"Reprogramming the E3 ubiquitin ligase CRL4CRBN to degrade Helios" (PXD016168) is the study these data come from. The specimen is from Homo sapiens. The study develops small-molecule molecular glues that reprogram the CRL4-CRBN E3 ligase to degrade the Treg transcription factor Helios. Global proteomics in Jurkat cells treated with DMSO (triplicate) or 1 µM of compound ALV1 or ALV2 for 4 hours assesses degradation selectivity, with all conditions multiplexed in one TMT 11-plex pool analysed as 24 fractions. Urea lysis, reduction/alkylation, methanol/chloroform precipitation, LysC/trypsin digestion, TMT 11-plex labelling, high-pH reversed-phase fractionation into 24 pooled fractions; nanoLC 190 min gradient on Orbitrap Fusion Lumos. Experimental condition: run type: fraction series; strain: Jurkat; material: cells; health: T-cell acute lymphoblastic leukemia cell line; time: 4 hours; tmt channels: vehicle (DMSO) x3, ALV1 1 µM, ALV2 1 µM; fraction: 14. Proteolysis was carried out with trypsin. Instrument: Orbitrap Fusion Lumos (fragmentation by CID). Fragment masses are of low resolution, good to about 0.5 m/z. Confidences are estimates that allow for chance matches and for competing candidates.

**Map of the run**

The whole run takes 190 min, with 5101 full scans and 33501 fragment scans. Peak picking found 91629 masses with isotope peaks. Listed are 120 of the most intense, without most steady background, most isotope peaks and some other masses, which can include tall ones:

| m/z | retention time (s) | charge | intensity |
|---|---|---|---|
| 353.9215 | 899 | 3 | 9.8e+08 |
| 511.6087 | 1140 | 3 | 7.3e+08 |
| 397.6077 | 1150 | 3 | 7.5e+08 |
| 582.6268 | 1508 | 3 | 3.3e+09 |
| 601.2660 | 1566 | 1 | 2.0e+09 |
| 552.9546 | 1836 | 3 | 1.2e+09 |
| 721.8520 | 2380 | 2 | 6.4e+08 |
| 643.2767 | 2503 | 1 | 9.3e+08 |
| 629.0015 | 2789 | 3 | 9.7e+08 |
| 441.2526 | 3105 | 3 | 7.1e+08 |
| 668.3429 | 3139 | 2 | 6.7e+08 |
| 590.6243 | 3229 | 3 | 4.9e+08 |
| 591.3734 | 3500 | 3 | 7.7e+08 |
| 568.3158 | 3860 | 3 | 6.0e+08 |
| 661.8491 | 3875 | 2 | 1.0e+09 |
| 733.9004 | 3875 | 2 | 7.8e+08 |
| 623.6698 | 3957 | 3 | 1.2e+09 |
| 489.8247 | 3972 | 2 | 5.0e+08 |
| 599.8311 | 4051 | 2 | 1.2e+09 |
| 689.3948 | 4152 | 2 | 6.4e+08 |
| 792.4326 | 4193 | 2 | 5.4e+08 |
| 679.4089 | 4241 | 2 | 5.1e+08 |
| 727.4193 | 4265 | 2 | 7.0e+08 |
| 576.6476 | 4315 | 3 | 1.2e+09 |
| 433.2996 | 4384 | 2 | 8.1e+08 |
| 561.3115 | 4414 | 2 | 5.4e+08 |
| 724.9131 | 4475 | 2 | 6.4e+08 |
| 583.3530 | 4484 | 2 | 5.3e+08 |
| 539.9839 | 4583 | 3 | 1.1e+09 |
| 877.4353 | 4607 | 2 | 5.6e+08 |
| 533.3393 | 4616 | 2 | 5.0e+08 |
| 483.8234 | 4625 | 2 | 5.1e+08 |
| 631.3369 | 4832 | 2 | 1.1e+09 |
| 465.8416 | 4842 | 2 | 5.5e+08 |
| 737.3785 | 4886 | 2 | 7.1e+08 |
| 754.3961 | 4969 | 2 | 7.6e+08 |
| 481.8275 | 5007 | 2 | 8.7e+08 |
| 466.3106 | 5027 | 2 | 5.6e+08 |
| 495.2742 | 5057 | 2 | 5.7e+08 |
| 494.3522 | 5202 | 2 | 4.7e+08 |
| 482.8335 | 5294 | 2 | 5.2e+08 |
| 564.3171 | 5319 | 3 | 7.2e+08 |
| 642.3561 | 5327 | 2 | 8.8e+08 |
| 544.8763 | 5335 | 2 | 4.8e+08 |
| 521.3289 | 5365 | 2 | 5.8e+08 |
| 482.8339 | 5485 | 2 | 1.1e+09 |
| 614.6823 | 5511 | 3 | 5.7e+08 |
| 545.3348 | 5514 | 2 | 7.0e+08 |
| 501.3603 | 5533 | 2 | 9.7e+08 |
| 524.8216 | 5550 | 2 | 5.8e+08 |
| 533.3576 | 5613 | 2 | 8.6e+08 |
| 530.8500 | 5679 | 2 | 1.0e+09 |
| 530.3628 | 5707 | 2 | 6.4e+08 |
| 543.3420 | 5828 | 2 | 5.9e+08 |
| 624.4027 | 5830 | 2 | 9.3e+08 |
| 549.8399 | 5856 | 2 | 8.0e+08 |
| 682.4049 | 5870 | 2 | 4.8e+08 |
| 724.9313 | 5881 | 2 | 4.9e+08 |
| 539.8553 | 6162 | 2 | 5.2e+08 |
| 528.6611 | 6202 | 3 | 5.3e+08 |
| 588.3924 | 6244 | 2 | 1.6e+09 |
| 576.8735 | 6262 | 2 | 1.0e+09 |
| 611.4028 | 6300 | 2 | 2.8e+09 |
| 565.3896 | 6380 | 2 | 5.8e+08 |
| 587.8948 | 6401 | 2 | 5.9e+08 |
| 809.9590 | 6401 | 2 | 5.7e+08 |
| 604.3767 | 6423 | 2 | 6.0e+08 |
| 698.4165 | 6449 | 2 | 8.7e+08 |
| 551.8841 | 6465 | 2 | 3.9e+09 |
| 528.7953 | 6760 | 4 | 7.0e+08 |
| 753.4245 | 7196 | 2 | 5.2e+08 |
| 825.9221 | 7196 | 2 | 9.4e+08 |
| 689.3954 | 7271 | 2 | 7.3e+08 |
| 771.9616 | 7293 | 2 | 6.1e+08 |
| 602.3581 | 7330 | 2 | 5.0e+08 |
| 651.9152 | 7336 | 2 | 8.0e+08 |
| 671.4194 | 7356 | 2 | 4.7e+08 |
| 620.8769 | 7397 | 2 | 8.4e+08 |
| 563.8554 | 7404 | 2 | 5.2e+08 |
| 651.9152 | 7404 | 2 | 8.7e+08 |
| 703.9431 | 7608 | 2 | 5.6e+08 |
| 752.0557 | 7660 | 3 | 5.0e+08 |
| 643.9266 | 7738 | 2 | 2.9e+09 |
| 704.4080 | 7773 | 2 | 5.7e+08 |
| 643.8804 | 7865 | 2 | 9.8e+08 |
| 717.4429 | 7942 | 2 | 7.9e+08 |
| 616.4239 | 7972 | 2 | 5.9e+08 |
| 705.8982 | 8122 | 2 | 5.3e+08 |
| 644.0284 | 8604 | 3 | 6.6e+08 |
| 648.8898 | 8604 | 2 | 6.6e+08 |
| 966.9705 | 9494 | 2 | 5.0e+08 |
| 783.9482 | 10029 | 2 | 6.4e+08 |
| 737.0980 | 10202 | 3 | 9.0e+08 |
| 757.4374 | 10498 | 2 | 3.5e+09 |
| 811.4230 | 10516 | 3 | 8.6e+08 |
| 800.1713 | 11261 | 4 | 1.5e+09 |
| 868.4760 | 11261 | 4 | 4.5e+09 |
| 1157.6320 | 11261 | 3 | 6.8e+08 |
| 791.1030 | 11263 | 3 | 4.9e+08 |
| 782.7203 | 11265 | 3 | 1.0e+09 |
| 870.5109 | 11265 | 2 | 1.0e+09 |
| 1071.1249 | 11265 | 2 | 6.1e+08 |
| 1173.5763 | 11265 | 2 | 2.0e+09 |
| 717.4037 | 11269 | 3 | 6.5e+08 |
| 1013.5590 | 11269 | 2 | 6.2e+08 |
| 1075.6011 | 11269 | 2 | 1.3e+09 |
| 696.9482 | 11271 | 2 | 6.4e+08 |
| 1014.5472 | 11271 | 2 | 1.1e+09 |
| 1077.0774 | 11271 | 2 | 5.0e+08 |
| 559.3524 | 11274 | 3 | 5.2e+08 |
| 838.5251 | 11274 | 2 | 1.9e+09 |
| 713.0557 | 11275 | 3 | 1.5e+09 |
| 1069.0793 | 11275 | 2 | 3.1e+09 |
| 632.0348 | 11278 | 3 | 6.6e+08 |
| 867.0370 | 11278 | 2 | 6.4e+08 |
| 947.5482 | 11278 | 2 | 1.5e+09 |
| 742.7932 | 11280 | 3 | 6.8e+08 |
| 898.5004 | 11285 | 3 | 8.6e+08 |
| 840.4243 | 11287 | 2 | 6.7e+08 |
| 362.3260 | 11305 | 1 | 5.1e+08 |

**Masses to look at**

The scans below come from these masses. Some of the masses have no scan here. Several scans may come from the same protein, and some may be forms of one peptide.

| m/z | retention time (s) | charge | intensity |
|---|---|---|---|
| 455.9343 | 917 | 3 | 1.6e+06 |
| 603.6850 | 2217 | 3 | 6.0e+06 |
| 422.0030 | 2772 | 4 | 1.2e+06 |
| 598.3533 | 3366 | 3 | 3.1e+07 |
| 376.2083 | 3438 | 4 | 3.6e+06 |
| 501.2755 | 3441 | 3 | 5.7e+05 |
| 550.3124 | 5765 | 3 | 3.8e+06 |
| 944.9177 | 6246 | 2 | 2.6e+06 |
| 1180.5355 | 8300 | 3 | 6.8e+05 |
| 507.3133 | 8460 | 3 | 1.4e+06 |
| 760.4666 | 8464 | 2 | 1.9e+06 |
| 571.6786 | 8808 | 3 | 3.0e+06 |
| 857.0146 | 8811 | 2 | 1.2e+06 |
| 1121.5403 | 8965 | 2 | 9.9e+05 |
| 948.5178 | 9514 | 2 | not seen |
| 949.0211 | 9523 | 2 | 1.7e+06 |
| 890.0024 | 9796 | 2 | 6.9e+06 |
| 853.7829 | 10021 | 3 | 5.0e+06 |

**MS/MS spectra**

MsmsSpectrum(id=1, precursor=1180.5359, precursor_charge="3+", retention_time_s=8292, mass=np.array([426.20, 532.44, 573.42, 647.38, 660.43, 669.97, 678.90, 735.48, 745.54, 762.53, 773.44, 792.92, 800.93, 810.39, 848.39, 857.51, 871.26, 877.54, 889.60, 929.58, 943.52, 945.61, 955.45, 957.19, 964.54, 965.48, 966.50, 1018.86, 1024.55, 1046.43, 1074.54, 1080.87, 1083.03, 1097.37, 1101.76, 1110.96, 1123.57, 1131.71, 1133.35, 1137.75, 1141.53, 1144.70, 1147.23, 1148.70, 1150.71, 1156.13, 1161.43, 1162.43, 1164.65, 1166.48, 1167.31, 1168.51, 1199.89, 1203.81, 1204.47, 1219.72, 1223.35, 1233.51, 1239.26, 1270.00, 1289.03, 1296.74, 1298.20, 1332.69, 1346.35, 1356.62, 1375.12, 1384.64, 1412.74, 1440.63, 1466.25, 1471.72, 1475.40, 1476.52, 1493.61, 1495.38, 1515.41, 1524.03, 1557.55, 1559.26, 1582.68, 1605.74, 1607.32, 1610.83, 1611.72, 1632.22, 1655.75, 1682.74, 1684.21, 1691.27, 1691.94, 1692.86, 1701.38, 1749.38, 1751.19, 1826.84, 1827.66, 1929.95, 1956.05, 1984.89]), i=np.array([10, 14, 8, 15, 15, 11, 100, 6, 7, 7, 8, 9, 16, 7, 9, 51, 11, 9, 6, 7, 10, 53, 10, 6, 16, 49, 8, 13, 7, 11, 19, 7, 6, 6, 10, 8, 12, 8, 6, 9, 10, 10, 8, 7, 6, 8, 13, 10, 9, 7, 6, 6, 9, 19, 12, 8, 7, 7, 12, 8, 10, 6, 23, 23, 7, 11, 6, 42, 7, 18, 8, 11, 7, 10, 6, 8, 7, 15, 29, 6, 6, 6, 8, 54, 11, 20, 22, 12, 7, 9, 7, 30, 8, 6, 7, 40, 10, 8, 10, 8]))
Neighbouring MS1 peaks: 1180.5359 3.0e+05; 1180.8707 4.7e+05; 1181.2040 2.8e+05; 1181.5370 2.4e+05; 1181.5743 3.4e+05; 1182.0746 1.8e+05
Likeliest peptide: (+229.16)-PVFSIGDEEEYDTDEIDSSSMSDDDRK(+229.16) 0.99
From: TBC1 domain family member 23 (TBC1D23, Q9NUY8)
Fragment assignments: 532.44: y_2; 647.38: y_3; 762.53: y_4; 877.54: y_5; 964.54: y_6; 1356.62: y_10; 678.90: y_10^2; 1471.72: y_11; 792.92: y_12^2; 857.51: y_13^2; 1929.95: y_15; 965.48: y_15^2; 1233.51: y_19^2; 1298.20: y_20^2; 1440.63: y_23^2; 1557.55: y_25^2; 1607.32: y_26^2; 426.20: b_2; 573.42: b_3; 660.43: b_4; 773.44: b_5; 945.61: b_7; 1074.54: b_8; 1332.69: b_10; 1610.83: b_12; 1826.84: b_14; 1956.05: b_15; 1223.35: b_20^2; 1582.68: b_26^2; 1164.65: y_8-H2O; 1375.12: y_22-H2O^2; 1289.03: y_20-H2O^2 or b_21^2; 1611.72: b_12 iso1; 1827.66: b_14 iso1

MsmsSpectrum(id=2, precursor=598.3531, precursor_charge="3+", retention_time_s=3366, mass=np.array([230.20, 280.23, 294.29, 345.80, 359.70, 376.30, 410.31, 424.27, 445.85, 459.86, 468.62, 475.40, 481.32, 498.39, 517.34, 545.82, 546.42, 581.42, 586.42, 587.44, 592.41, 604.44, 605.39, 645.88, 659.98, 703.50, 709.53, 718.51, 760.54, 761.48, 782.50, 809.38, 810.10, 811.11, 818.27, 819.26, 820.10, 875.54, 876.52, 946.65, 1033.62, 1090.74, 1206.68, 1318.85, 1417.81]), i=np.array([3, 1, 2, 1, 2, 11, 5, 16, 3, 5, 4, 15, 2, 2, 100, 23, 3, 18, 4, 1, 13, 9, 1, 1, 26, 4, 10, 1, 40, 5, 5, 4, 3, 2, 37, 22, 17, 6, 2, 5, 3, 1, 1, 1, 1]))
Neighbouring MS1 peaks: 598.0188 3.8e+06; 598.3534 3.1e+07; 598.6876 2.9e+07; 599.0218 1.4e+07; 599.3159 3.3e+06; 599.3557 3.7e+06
Likeliest peptide: (+229.16)-K(+229.16)MEADGVEVK(+229.16) 0.99
From: Protein Red (IK, Q13123)
Fragment assignments: 376.30: y_1; 475.40: y_2; 604.44: y_3; 703.50: y_4; 760.54: y_5; 875.54: y_6; 946.65: y_7; 1206.68: y_9; 718.51: b_2; 359.70: b_2^2; 424.27: b_3^2; 459.86: b_4^2; 1033.62: b_5; 517.34: b_5^2; 545.82: b_6^2; 659.98: b_8^2; 1417.81: b_9; 709.53: b_9^2; 592.41: p-H2O^3; 605.39: y_3 iso1; 761.48: y_5 iso1; 876.52: y_6 iso1

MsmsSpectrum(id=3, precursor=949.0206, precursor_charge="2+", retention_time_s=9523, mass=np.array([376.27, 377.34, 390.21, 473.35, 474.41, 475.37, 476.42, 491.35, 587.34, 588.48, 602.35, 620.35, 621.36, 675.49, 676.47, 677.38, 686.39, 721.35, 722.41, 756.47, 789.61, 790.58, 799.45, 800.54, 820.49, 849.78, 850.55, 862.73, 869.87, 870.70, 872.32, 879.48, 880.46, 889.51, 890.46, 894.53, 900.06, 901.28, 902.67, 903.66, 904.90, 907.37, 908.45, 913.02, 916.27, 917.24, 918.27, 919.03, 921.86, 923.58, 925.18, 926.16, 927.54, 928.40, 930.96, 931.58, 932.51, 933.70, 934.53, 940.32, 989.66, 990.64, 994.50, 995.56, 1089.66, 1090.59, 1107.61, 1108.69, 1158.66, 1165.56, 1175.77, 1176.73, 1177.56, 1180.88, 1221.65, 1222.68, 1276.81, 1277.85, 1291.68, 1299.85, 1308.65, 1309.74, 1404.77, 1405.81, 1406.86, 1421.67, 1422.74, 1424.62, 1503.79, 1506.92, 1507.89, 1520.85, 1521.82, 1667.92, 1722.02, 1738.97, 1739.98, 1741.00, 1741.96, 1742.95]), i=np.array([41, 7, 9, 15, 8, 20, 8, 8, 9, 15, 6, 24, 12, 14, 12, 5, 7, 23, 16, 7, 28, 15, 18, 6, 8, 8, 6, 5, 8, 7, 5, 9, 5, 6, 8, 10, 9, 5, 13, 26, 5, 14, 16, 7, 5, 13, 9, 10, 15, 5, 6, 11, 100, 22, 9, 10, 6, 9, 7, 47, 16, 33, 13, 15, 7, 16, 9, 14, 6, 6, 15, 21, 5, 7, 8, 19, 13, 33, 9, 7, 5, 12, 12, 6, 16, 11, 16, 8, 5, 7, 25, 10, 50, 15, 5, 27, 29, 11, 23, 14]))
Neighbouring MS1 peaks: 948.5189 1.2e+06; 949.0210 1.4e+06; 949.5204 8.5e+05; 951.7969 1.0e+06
Likeliest peptide: (+229.16)-C(+57.02)TETWSLNSLVK(+229.16) isolated at M+1 0.99
From: Bifunctional 3'-5' exonuclease/ATP-dependent helicase WRN (WRN, Q14191)
Fragment assignments: 376.27: y_1; 475.37: y_2; 588.48: y_3; 675.49: y_4; 789.61: y_5; 902.67: y_6; 989.66: y_7; 1175.77: y_8; 1276.81: y_9; 1506.92: y_11; 390.21: b_1; 491.35: b_2; 620.35: b_3; 721.35: b_4; 907.37: b_5; 994.50: b_6; 1107.61: b_7; 1221.65: b_8; 1308.65: b_9; 1421.67: b_10; 1520.85: b_11; 1158.66: y_8-NH3; 473.35: b_2-H2O; 602.35: b_3-H2O; 889.51: b_5-H2O; 1089.66: b_7-H2O; 1291.68: b_9-NH3; 1404.77: b_10-NH3; 1503.79: b_11-NH3; 879.48: a_5; 377.34: y_1 iso1; 476.42: y_2 iso1; 621.36: b_3 iso1; 790.58: y_5 iso1

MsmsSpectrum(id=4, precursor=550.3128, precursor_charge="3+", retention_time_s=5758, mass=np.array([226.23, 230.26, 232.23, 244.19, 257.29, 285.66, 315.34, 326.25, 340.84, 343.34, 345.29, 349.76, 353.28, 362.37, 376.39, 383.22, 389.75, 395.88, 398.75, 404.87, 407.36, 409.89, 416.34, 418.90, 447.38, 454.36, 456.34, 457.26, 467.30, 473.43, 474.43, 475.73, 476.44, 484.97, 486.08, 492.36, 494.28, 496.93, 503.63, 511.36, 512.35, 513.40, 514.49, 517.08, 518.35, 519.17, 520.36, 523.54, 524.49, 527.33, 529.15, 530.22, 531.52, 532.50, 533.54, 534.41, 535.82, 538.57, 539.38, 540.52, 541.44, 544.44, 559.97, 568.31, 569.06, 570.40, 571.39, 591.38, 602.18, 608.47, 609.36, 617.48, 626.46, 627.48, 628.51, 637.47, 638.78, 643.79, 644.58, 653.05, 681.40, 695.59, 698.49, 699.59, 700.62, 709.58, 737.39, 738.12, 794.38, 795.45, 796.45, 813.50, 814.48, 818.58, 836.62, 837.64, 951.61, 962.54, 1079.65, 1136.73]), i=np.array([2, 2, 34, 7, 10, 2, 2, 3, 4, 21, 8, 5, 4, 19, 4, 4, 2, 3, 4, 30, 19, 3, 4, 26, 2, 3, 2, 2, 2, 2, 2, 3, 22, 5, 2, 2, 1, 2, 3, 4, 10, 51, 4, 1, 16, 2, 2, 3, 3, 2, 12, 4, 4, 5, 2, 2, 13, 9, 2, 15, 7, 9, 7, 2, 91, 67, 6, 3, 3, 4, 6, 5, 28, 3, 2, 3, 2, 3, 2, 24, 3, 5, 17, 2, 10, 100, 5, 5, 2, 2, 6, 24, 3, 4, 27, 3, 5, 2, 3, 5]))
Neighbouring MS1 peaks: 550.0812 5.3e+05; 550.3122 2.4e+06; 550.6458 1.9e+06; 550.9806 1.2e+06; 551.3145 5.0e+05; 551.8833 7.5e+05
Likeliest peptide: (+229.16)-IPEGPIDQGPAIGR 0.99
From: Alpha-(1,6)-fucosyltransferase (FUT8, Q9BYC5)
Fragment assignments: 232.23: y_2; 345.29: y_3; 416.34: y_4; 513.40: y_5; 257.29: y_5^2; 570.40: y_6; 698.49: y_7; 349.76: y_7^2; 813.50: y_8; 407.36: y_8^2; 512.35: y_10^2; 343.34: b_1; 626.46: b_4; 362.37: b_5^2; 836.62: b_6; 418.90: b_6^2; 951.61: b_7; 476.44: b_7^2; 1079.65: b_8; 540.52: b_8^2; 1136.73: b_9; 569.06: b_9^2; 617.48: b_10^2; 653.05: b_11^2; 709.58: b_12^2; 818.58: b_6-H2O; 700.62: b_12-H2O^2; 544.44: p-H2O^3; 514.49: y_5 iso1; 571.39: y_6 iso1; 627.48: b_4 iso1; 699.59: y_7 iso1; 814.48: y_8 iso1; 837.64: b_6 iso1

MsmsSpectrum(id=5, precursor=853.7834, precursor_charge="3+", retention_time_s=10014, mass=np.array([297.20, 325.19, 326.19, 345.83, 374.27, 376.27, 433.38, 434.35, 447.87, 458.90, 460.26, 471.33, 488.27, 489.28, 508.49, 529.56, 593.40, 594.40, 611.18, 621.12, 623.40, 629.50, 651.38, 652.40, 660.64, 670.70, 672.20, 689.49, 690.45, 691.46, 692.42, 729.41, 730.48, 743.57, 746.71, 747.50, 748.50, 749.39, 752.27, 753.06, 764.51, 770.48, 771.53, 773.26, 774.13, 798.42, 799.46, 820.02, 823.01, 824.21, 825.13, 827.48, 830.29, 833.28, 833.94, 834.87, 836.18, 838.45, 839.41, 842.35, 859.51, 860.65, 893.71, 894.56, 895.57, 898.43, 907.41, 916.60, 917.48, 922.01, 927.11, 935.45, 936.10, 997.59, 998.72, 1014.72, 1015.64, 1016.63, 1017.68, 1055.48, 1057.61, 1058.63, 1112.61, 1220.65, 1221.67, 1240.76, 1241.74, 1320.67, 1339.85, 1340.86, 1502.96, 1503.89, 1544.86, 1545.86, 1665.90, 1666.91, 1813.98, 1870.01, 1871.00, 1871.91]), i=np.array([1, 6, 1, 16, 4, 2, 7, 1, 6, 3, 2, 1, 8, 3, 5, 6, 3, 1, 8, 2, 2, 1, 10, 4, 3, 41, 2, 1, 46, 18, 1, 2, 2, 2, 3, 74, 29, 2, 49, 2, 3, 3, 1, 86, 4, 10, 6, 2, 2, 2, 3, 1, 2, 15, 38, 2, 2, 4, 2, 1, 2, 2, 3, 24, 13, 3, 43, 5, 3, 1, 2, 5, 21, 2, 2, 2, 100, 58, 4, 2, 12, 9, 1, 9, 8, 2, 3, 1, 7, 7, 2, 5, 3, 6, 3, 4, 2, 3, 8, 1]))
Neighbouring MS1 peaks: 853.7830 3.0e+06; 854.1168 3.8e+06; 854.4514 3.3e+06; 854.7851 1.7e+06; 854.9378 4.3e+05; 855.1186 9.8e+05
Likeliest peptide: (+229.16)-QLSATEGVPQVYYFGPC(+57.02)GK(+229.16) 0.99
From: Casein kinase I isoform gamma-2 (CSNK1G2, P78368)
Fragment assignments: 433.38: y_2; 593.40: y_3; 690.45: y_4; 345.83: y_4^2; 747.50: y_5; 374.27: y_5^2; 894.56: y_6; 447.87: y_6^2; 1057.61: y_7; 1220.65: y_8; 611.18: y_8^2; 660.64: y_9^2; 1544.86: y_11; 773.26: y_11^2; 471.33: b_2; 629.50: b_4; 859.51: b_6; 916.60: b_7; 1015.64: b_8; 1240.76: b_10; 621.12: b_10^2; 1339.85: b_11; 670.70: b_11^2; 1502.96: b_12; 752.27: b_12^2; 1665.90: b_13; 833.94: b_13^2; 907.41: b_14^2; 1870.01: b_15; 651.38: y_9-H2O^2; 997.59: b_8-H2O; 434.35: y_2 iso1; 594.40: y_3 iso1; 691.46: y_4 iso1; 748.50: y_5 iso1; 895.57: y_6 iso1; 917.48: b_7 iso1; 998.72: b_8-H2O iso1; 1016.63: b_8 iso1; 1058.63: y_7 iso1; 1221.67: y_8 iso1; 1340.86: b_11 iso1; 1666.91: b_13 iso1

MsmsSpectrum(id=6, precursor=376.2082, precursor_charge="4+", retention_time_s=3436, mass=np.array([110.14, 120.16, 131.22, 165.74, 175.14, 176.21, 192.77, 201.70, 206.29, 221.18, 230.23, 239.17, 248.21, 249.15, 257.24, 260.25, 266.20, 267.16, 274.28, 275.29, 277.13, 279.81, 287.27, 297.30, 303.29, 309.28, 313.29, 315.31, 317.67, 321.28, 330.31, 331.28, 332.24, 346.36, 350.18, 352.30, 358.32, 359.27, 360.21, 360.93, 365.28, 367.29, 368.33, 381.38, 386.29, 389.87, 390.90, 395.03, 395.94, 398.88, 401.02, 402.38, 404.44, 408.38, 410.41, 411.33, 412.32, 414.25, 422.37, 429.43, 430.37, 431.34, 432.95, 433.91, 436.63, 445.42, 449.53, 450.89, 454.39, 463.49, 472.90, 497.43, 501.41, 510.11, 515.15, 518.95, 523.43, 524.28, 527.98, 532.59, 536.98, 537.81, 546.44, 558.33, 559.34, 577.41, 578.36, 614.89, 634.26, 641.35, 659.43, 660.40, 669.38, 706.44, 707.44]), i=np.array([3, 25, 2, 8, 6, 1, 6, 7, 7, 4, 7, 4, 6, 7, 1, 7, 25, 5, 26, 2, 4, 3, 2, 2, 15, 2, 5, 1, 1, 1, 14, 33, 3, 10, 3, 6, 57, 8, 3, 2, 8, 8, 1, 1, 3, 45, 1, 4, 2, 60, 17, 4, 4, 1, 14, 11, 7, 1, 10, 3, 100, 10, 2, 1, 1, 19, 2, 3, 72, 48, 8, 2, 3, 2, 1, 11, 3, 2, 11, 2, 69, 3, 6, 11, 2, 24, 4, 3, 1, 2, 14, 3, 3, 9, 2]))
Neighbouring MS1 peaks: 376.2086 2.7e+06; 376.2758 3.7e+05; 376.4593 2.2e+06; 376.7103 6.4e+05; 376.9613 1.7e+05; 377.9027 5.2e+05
Likeliest peptide: (+229.16)-TVFEHTFHVR 0.99
From: Glycine--tRNA ligase (GARS1, P41250)
Fragment assignments: 175.14: y_1; 274.28: y_2; 411.33: y_3; 558.33: y_4; 659.43: y_5; 330.31: y_5^2; 398.88: y_6^2; 266.20: y_6^3; 463.49: y_7^2; 536.98: y_8^2; 358.32: y_8^3; 331.28: b_1; 430.37: b_2; 577.41: b_3; 706.44: b_4; 422.37: b_5^2; 472.90: b_6^2; 614.89: b_8^2; 410.41: b_8^3; 389.87: y_6-H2O^2; 454.39: y_7-H2O^2; 527.98: y_8-H2O^2; 303.29: a_1; 402.38: a_2; 110.14: Imm-H; 120.16: Imm-F; 431.34: b_2 iso1; 559.34: y_4 iso1; 578.36: b_3 iso1; 660.40: y_5 iso1; 707.44: b_4 iso1

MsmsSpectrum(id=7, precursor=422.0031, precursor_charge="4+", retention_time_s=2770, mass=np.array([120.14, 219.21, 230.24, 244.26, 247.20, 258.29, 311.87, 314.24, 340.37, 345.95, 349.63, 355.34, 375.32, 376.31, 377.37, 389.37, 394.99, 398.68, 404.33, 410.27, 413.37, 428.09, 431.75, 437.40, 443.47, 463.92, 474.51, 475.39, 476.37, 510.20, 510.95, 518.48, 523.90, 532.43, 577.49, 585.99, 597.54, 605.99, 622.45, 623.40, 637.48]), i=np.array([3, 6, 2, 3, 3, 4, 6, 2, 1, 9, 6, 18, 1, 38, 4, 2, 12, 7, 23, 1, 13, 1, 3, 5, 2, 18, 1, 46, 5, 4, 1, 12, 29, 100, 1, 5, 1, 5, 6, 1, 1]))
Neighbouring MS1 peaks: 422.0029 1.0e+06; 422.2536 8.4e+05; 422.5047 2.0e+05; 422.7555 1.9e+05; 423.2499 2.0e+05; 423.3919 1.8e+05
Likeliest peptide: (+229.16)-REPSINHFVK(+229.16) 0.99
From: YEATS domain-containing protein 2 (YEATS2, Q9ULM3)
Fragment assignments: 376.31: y_1; 475.39: y_2; 622.45: y_3; 311.87: y_3^2; 585.99: y_8^2; 258.29: b_2^2; 463.92: b_6^2; 532.43: b_7^2; 355.34: b_7^3; 605.99: b_8^2; 404.33: b_8^3; 120.14: Imm-F; 377.37: y_1 iso1; 476.37: y_2 iso1; 623.40: y_3 iso1

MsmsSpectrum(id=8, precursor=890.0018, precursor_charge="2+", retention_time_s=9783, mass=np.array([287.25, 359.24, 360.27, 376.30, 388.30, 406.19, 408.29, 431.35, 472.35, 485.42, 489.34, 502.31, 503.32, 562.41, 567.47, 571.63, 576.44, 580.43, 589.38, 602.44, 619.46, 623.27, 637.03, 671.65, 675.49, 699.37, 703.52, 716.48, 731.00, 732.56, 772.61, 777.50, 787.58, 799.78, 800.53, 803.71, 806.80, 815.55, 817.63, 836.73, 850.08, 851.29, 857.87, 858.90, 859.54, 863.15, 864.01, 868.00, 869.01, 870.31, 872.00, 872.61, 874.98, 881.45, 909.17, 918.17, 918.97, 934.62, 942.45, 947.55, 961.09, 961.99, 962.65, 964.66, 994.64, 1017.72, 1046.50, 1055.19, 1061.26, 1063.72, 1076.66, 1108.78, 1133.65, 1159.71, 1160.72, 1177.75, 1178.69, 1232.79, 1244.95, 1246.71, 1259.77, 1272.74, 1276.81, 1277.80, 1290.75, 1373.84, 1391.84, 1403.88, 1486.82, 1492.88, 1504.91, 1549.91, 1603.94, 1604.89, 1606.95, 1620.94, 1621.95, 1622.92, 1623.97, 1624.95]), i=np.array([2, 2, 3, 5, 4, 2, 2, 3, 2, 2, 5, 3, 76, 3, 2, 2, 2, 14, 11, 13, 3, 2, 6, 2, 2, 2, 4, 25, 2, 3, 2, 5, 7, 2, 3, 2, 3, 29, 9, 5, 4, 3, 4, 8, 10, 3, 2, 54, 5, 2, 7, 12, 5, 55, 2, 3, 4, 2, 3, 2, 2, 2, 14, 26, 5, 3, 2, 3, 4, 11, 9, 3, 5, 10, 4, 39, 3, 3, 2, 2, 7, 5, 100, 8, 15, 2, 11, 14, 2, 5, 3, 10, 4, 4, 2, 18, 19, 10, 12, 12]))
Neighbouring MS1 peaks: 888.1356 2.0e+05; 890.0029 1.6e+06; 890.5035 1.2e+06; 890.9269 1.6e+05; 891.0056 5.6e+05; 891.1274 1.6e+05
Likeliest peptide: (+42.01)-M(+15.99)ESPVFAFPLLLK(+229.16) 0.30
From: SUMO-specific isopeptidase USPL1 (USPL1, Q5W0Q7), if the peptide is right
Fragment assignments: 376.30: y_1; 489.34: y_2; 589.38: y_8^2; 1276.81: y_9; 406.19: b_3; 503.32: b_4; 1290.75: b_11; 1403.88: b_12; 472.35: y_2-NH3; 388.30: b_3-H2O; 1159.71: b_10-H2O; 1272.74: b_11-H2O; 602.44: b_5 or y_3; 1177.75: y_8 or b_10; 881.45: p-H2O^2; 1160.72: b_10-H2O iso1; 1277.80: y_9 iso1

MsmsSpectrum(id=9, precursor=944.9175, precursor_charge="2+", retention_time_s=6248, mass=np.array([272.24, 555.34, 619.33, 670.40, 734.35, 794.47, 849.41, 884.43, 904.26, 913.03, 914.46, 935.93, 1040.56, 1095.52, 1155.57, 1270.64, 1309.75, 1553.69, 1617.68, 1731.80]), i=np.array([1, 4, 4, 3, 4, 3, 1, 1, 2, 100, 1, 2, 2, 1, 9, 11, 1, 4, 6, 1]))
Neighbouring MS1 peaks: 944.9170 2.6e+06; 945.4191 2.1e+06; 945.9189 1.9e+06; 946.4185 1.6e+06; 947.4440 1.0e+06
Likeliest peptide: (+229.16)-C(+57.02)C(+57.02)MLFVDDM(+15.99)AEPR 0.99
From: Cell cycle and apoptosis regulator protein 2 (CCAR2, Q8N163)
Fragment assignments: 272.24: y_2; 619.33: y_5; 734.35: y_6; 849.41: y_7; 1095.52: y_9; 670.40: y_11^2; 794.47: b_4; 1040.56: b_6; 1155.57: b_7; 1270.64: b_8; 1617.68: b_11

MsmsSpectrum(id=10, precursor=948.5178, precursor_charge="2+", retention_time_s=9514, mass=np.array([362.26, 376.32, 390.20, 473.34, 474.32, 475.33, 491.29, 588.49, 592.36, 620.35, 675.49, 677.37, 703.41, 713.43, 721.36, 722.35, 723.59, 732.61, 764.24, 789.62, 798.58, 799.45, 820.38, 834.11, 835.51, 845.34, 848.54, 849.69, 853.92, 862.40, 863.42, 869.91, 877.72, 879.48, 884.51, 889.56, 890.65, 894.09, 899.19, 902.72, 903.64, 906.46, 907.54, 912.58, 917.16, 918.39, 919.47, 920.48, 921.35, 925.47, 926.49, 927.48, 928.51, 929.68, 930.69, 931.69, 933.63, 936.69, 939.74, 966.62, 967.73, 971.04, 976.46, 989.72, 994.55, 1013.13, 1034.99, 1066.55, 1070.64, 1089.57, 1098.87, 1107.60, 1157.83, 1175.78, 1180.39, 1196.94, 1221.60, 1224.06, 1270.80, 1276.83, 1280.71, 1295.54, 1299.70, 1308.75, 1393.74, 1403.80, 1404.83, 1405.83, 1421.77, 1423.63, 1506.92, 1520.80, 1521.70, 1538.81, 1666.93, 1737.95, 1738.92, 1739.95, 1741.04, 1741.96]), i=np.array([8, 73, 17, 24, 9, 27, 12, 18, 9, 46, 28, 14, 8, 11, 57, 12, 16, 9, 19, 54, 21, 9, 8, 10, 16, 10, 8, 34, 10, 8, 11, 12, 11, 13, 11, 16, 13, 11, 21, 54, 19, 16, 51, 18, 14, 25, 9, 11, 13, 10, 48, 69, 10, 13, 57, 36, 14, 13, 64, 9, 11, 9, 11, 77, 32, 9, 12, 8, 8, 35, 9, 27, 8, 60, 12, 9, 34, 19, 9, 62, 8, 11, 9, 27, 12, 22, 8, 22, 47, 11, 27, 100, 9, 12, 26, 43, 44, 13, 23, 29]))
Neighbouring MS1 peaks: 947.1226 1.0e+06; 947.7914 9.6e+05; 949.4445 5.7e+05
Likeliest peptide: (+229.16)-C(+57.02)TETWSLNSLVK(+229.16) 0.99
From: Bifunctional 3'-5' exonuclease/ATP-dependent helicase WRN (WRN, Q14191)
Fragment assignments: 376.32: y_1; 475.33: y_2; 588.49: y_3; 675.49: y_4; 789.62: y_5; 902.72: y_6; 989.72: y_7; 1175.78: y_8; 1276.83: y_9; 1405.83: y_10; 1506.92: y_11; 390.20: b_1; 491.29: b_2; 620.35: b_3; 721.36: b_4; 907.54: b_5; 994.55: b_6; 1107.60: b_7; 1221.60: b_8; 1308.75: b_9; 1421.77: b_10; 1520.80: b_11; 1157.83: y_8-H2O; 473.34: b_2-H2O; 703.41: b_4-H2O; 889.56: b_5-H2O; 976.46: b_6-H2O; 1089.57: b_7-H2O; 1403.80: b_10-H2O; 362.26: a_1; 592.36: a_3; 879.48: a_5; 1280.71: a_9; 1393.74: a_10; 939.74: p-H2O^2; 474.32: b_2-H2O iso1; 722.35: b_4 iso1; 903.64: y_6 iso1; 1404.83: b_10-H2O iso1; 1521.70: b_11 iso1

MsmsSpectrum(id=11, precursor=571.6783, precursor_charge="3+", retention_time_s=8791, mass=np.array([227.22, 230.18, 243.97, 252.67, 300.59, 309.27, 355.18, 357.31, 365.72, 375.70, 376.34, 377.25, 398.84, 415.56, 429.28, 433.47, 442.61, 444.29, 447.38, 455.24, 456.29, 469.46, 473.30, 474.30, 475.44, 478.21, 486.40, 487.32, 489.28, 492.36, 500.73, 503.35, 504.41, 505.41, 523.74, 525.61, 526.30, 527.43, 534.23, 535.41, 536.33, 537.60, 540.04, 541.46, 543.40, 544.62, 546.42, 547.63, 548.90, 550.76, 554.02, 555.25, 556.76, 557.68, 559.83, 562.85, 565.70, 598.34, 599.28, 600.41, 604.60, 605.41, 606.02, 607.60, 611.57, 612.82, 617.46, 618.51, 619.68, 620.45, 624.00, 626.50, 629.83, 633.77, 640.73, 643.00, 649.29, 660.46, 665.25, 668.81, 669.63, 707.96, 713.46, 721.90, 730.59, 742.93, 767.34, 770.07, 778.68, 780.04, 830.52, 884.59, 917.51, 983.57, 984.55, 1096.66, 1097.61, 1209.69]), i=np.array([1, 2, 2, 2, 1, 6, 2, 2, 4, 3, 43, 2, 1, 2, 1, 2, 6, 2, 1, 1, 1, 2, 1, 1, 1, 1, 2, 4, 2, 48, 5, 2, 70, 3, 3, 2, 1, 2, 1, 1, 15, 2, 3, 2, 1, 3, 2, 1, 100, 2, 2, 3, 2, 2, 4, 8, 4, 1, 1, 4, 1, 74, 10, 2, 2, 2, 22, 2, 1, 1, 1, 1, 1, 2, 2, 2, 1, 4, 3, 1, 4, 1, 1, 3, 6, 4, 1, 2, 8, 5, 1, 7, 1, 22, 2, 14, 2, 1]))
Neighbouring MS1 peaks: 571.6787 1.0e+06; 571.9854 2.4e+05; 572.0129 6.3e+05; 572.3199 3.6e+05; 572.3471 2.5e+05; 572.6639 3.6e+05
Likeliest peptide: (+229.16)-LPAEDEVLLQK(+229.16) 0.99
From: Serine/threonine-protein phosphatase 2A regulatory subunit B'' subunit gamma (PPP2R3C, Q969Q6)
Fragment assignments: 376.34: y_1; 504.41: y_2; 617.46: y_3; 309.27: y_3^2; 730.59: y_4; 884.59: b_6; 983.57: b_7; 492.36: b_7^2; 1096.66: b_8; 548.90: b_8^2; 605.41: b_9^2; 669.63: b_10^2; 486.40: y_2-H2O; 487.32: y_2-NH3; 600.41: y_3-NH3; 540.04: b_8-H2O^2; 660.46: b_10-H2O^2; 377.25: y_1 iso1; 505.41: y_2 iso1; 618.51: y_3 iso1; 984.55: b_7 iso1; 1097.61: b_8 iso1

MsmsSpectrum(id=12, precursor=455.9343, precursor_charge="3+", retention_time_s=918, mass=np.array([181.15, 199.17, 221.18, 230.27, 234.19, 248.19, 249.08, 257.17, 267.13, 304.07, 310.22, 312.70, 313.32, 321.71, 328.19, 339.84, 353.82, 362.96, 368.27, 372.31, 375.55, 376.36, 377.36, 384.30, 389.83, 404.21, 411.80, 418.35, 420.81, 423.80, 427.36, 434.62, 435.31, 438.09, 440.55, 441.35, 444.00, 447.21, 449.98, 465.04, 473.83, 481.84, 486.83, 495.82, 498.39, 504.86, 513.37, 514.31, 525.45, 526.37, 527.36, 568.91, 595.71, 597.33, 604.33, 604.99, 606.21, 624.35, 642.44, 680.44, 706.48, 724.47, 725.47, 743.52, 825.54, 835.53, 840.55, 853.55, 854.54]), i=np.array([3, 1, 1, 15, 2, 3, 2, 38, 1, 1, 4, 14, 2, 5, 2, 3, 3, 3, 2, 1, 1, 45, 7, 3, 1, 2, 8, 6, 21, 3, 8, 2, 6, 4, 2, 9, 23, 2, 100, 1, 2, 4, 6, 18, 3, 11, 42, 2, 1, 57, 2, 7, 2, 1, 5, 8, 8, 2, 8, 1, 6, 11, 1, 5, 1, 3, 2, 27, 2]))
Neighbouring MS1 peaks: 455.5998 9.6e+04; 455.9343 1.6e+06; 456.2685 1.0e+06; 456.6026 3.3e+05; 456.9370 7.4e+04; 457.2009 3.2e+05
Likeliest peptide: (+229.16)-PGAAPTEHK(+229.16) 0.99
From: Cell cycle and apoptosis regulator protein 2 (CCAR2, Q8N163)
Fragment assignments: 376.36: y_1; 513.37: y_2; 257.17: y_2^2; 642.44: y_3; 321.71: y_3^2; 743.52: y_4; 840.55: y_5; 420.81: y_5^2; 384.30: b_2; 526.37: b_4; 724.47: b_6; 362.96: b_6^2; 853.55: b_7; 495.82: b_8^2; 411.80: y_5-H2O^2; 706.48: b_6-H2O; 835.53: b_7-H2O; 449.98: p-H2O^3; 377.36: y_1 iso1; 514.31: y_2 iso1; 527.36: b_4 iso1; 725.47: b_6 iso1; 854.54: b_7 iso1

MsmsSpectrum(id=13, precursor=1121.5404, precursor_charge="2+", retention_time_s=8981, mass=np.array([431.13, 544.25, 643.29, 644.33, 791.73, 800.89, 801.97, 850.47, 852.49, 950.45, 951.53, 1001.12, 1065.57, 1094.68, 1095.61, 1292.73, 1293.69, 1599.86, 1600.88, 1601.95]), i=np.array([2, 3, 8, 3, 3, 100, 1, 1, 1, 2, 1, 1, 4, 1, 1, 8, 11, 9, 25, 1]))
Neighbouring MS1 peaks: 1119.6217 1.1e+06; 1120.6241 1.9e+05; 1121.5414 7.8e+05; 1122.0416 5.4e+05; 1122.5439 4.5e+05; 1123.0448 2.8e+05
Likeliest peptide: (+42.01)-AEGEDVPPLPTSSGDGWEK(+229.16) 0.60
From: TBC1 domain family member 23 (TBC1D23, Q9NUY8), if the peptide is right
Fragment assignments: 1292.73: y_10; 1599.86: y_13; 800.89: y_13^2; 544.25: b_5; 643.29: b_6; 950.45: b_9; 791.73: y_13-H2O^2; 644.33: b_6 iso1; 951.53: b_9 iso1

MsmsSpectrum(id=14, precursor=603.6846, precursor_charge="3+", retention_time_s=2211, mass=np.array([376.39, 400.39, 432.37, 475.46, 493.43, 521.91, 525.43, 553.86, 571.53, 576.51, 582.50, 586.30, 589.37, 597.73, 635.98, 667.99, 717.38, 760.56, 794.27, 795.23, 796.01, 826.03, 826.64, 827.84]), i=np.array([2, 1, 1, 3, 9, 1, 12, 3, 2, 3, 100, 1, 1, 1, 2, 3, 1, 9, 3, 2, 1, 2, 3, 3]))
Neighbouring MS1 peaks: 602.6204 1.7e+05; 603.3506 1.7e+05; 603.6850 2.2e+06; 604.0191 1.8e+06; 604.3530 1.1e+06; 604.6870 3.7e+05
Compared with scan 2, the neutral mass is about 15.99 Da heavier. Shared peaks include that scan's y_1, y_2 and y_5. Shifted by that mass, divided by the ion's charge: scan 2's b_5^2 to 525.43, b_6^2 to 553.86, b_8^2 to 667.99.
Likeliest peptide: (+229.16)-K(+229.16)M(+15.99)EADGVEVK(+229.16) 0.99
From: Protein Red (IK, Q13123)
Fragment assignments: 376.39: y_1; 475.46: y_2; 760.56: y_5; 525.43: b_5^2; 553.86: b_6^2; 667.99: b_8^2

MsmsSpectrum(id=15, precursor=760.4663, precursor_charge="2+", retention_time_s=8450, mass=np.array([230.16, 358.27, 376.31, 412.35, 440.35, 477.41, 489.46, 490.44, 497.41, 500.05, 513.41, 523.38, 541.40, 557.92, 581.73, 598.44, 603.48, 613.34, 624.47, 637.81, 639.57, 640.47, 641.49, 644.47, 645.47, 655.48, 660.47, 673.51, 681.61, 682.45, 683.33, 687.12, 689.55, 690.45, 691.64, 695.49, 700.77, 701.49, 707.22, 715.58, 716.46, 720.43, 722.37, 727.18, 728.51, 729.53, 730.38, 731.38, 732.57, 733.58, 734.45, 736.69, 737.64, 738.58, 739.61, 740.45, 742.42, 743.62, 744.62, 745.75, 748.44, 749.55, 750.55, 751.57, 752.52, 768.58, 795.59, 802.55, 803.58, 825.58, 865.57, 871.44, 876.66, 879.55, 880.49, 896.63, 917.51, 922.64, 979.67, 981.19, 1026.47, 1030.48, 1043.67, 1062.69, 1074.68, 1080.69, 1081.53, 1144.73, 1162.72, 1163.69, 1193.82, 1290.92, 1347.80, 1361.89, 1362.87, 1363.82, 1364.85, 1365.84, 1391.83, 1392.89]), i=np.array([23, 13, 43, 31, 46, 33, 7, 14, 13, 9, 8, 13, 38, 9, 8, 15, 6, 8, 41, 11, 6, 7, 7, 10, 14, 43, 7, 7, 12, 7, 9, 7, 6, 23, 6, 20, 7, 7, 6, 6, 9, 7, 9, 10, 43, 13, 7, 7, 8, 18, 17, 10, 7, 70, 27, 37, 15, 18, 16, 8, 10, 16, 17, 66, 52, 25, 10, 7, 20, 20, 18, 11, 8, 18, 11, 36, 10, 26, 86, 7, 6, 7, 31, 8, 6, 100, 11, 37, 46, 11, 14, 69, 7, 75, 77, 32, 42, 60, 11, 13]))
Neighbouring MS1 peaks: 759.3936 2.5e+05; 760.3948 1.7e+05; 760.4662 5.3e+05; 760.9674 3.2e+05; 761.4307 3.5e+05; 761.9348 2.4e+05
Likeliest peptide: (+229.16)-PITGGLGAFTK(+229.16) 0.99
From: YEATS domain-containing protein 2 (YEATS2, Q9ULM3)
Fragment assignments: 376.31: y_1; 477.41: y_2; 624.47: y_3; 695.49: y_4; 752.52: y_5; 865.57: y_6; 922.64: y_7; 979.67: y_8; 490.44: y_8^2; 1080.69: y_9; 1193.82: y_10; 440.35: b_2; 541.40: b_3; 598.44: b_4; 655.48: b_5; 768.58: b_6; 825.58: b_7; 896.63: b_8; 1043.67: b_9; 1144.73: b_10; 358.27: y_1-H2O; 1062.69: y_9-H2O; 523.38: b_3-H2O; 750.55: b_6-H2O; 412.35: a_2; 513.41: a_3; 751.57: p-H2O^2; 1081.53: y_9 iso1

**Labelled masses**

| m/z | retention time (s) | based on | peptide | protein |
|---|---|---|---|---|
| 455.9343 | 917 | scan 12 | (+229.16)-PGAAPTEHK(+229.16) | CCAR2 |
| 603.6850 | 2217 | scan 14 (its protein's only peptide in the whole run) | (+229.16)-K(+229.16)M(+15.99)EADGVEVK(+229.16) | IK (rests on one peptide) |
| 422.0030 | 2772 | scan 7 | (+229.16)-REPSINHFVK(+229.16) | YEATS2 |
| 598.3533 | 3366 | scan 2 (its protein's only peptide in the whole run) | (+229.16)-K(+229.16)MEADGVEVK(+229.16) | IK (rests on one peptide) |
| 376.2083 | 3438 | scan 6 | (+229.16)-TVFEHTFHVR | GARS1 |
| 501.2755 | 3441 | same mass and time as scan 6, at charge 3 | (+229.16)-TVFEHTFHVR | GARS1 |
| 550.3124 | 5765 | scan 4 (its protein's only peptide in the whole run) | (+229.16)-IPEGPIDQGPAIGR | FUT8 (rests on one peptide) |
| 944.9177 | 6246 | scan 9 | (+229.16)-C(+57.02)C(+57.02)MLFVDDM(+15.99)AEPR | CCAR2 |
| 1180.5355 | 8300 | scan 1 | (+229.16)-PVFSIGDEEEYDTDEIDSSSMSDDDRK(+229.16) | TBC1D23 |
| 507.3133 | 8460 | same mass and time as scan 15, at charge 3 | (+229.16)-PITGGLGAFTK(+229.16) | YEATS2 |
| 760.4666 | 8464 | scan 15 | (+229.16)-PITGGLGAFTK(+229.16) | YEATS2 |
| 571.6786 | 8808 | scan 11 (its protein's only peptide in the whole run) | (+229.16)-LPAEDEVLLQK(+229.16) | PPP2R3C (rests on one peptide) |
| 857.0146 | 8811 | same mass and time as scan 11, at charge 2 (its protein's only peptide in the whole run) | (+229.16)-LPAEDEVLLQK(+229.16) | PPP2R3C (rests on one peptide) |
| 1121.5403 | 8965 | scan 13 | (+42.01)-AEGEDVPPLPTSSGDGWEK(+229.16) (uncertain) | TBC1D23, if the peptide is right |
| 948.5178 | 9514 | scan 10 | (+229.16)-C(+57.02)TETWSLNSLVK(+229.16) | WRN |
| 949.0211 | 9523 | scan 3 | (+229.16)-C(+57.02)TETWSLNSLVK(+229.16) isolated at M+1 | WRN |
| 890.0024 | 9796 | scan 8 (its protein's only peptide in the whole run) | (+42.01)-M(+15.99)ESPVFAFPLLLK(+229.16) (only a guess) | USPL1, if the peptide is right (rests on one peptide) |
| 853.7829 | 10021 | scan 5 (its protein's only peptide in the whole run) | (+229.16)-QLSATEGVPQVYYFGPC(+57.02)GK(+229.16) | CSNK1G2 (rests on one peptide) |

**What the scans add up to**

- Scans 7 and 15: 2 peptides of YEATS domain-containing protein 2 (YEATS2, Q9ULM3). These scans cover residues 243-252 and 578-588 of its 1422 residues.
- Scans 9 and 12: 2 peptides of Cell cycle and apoptosis regulator protein 2 (CCAR2, Q8N163). These scans cover residues 324-336 and 792-800 of its 923 residues.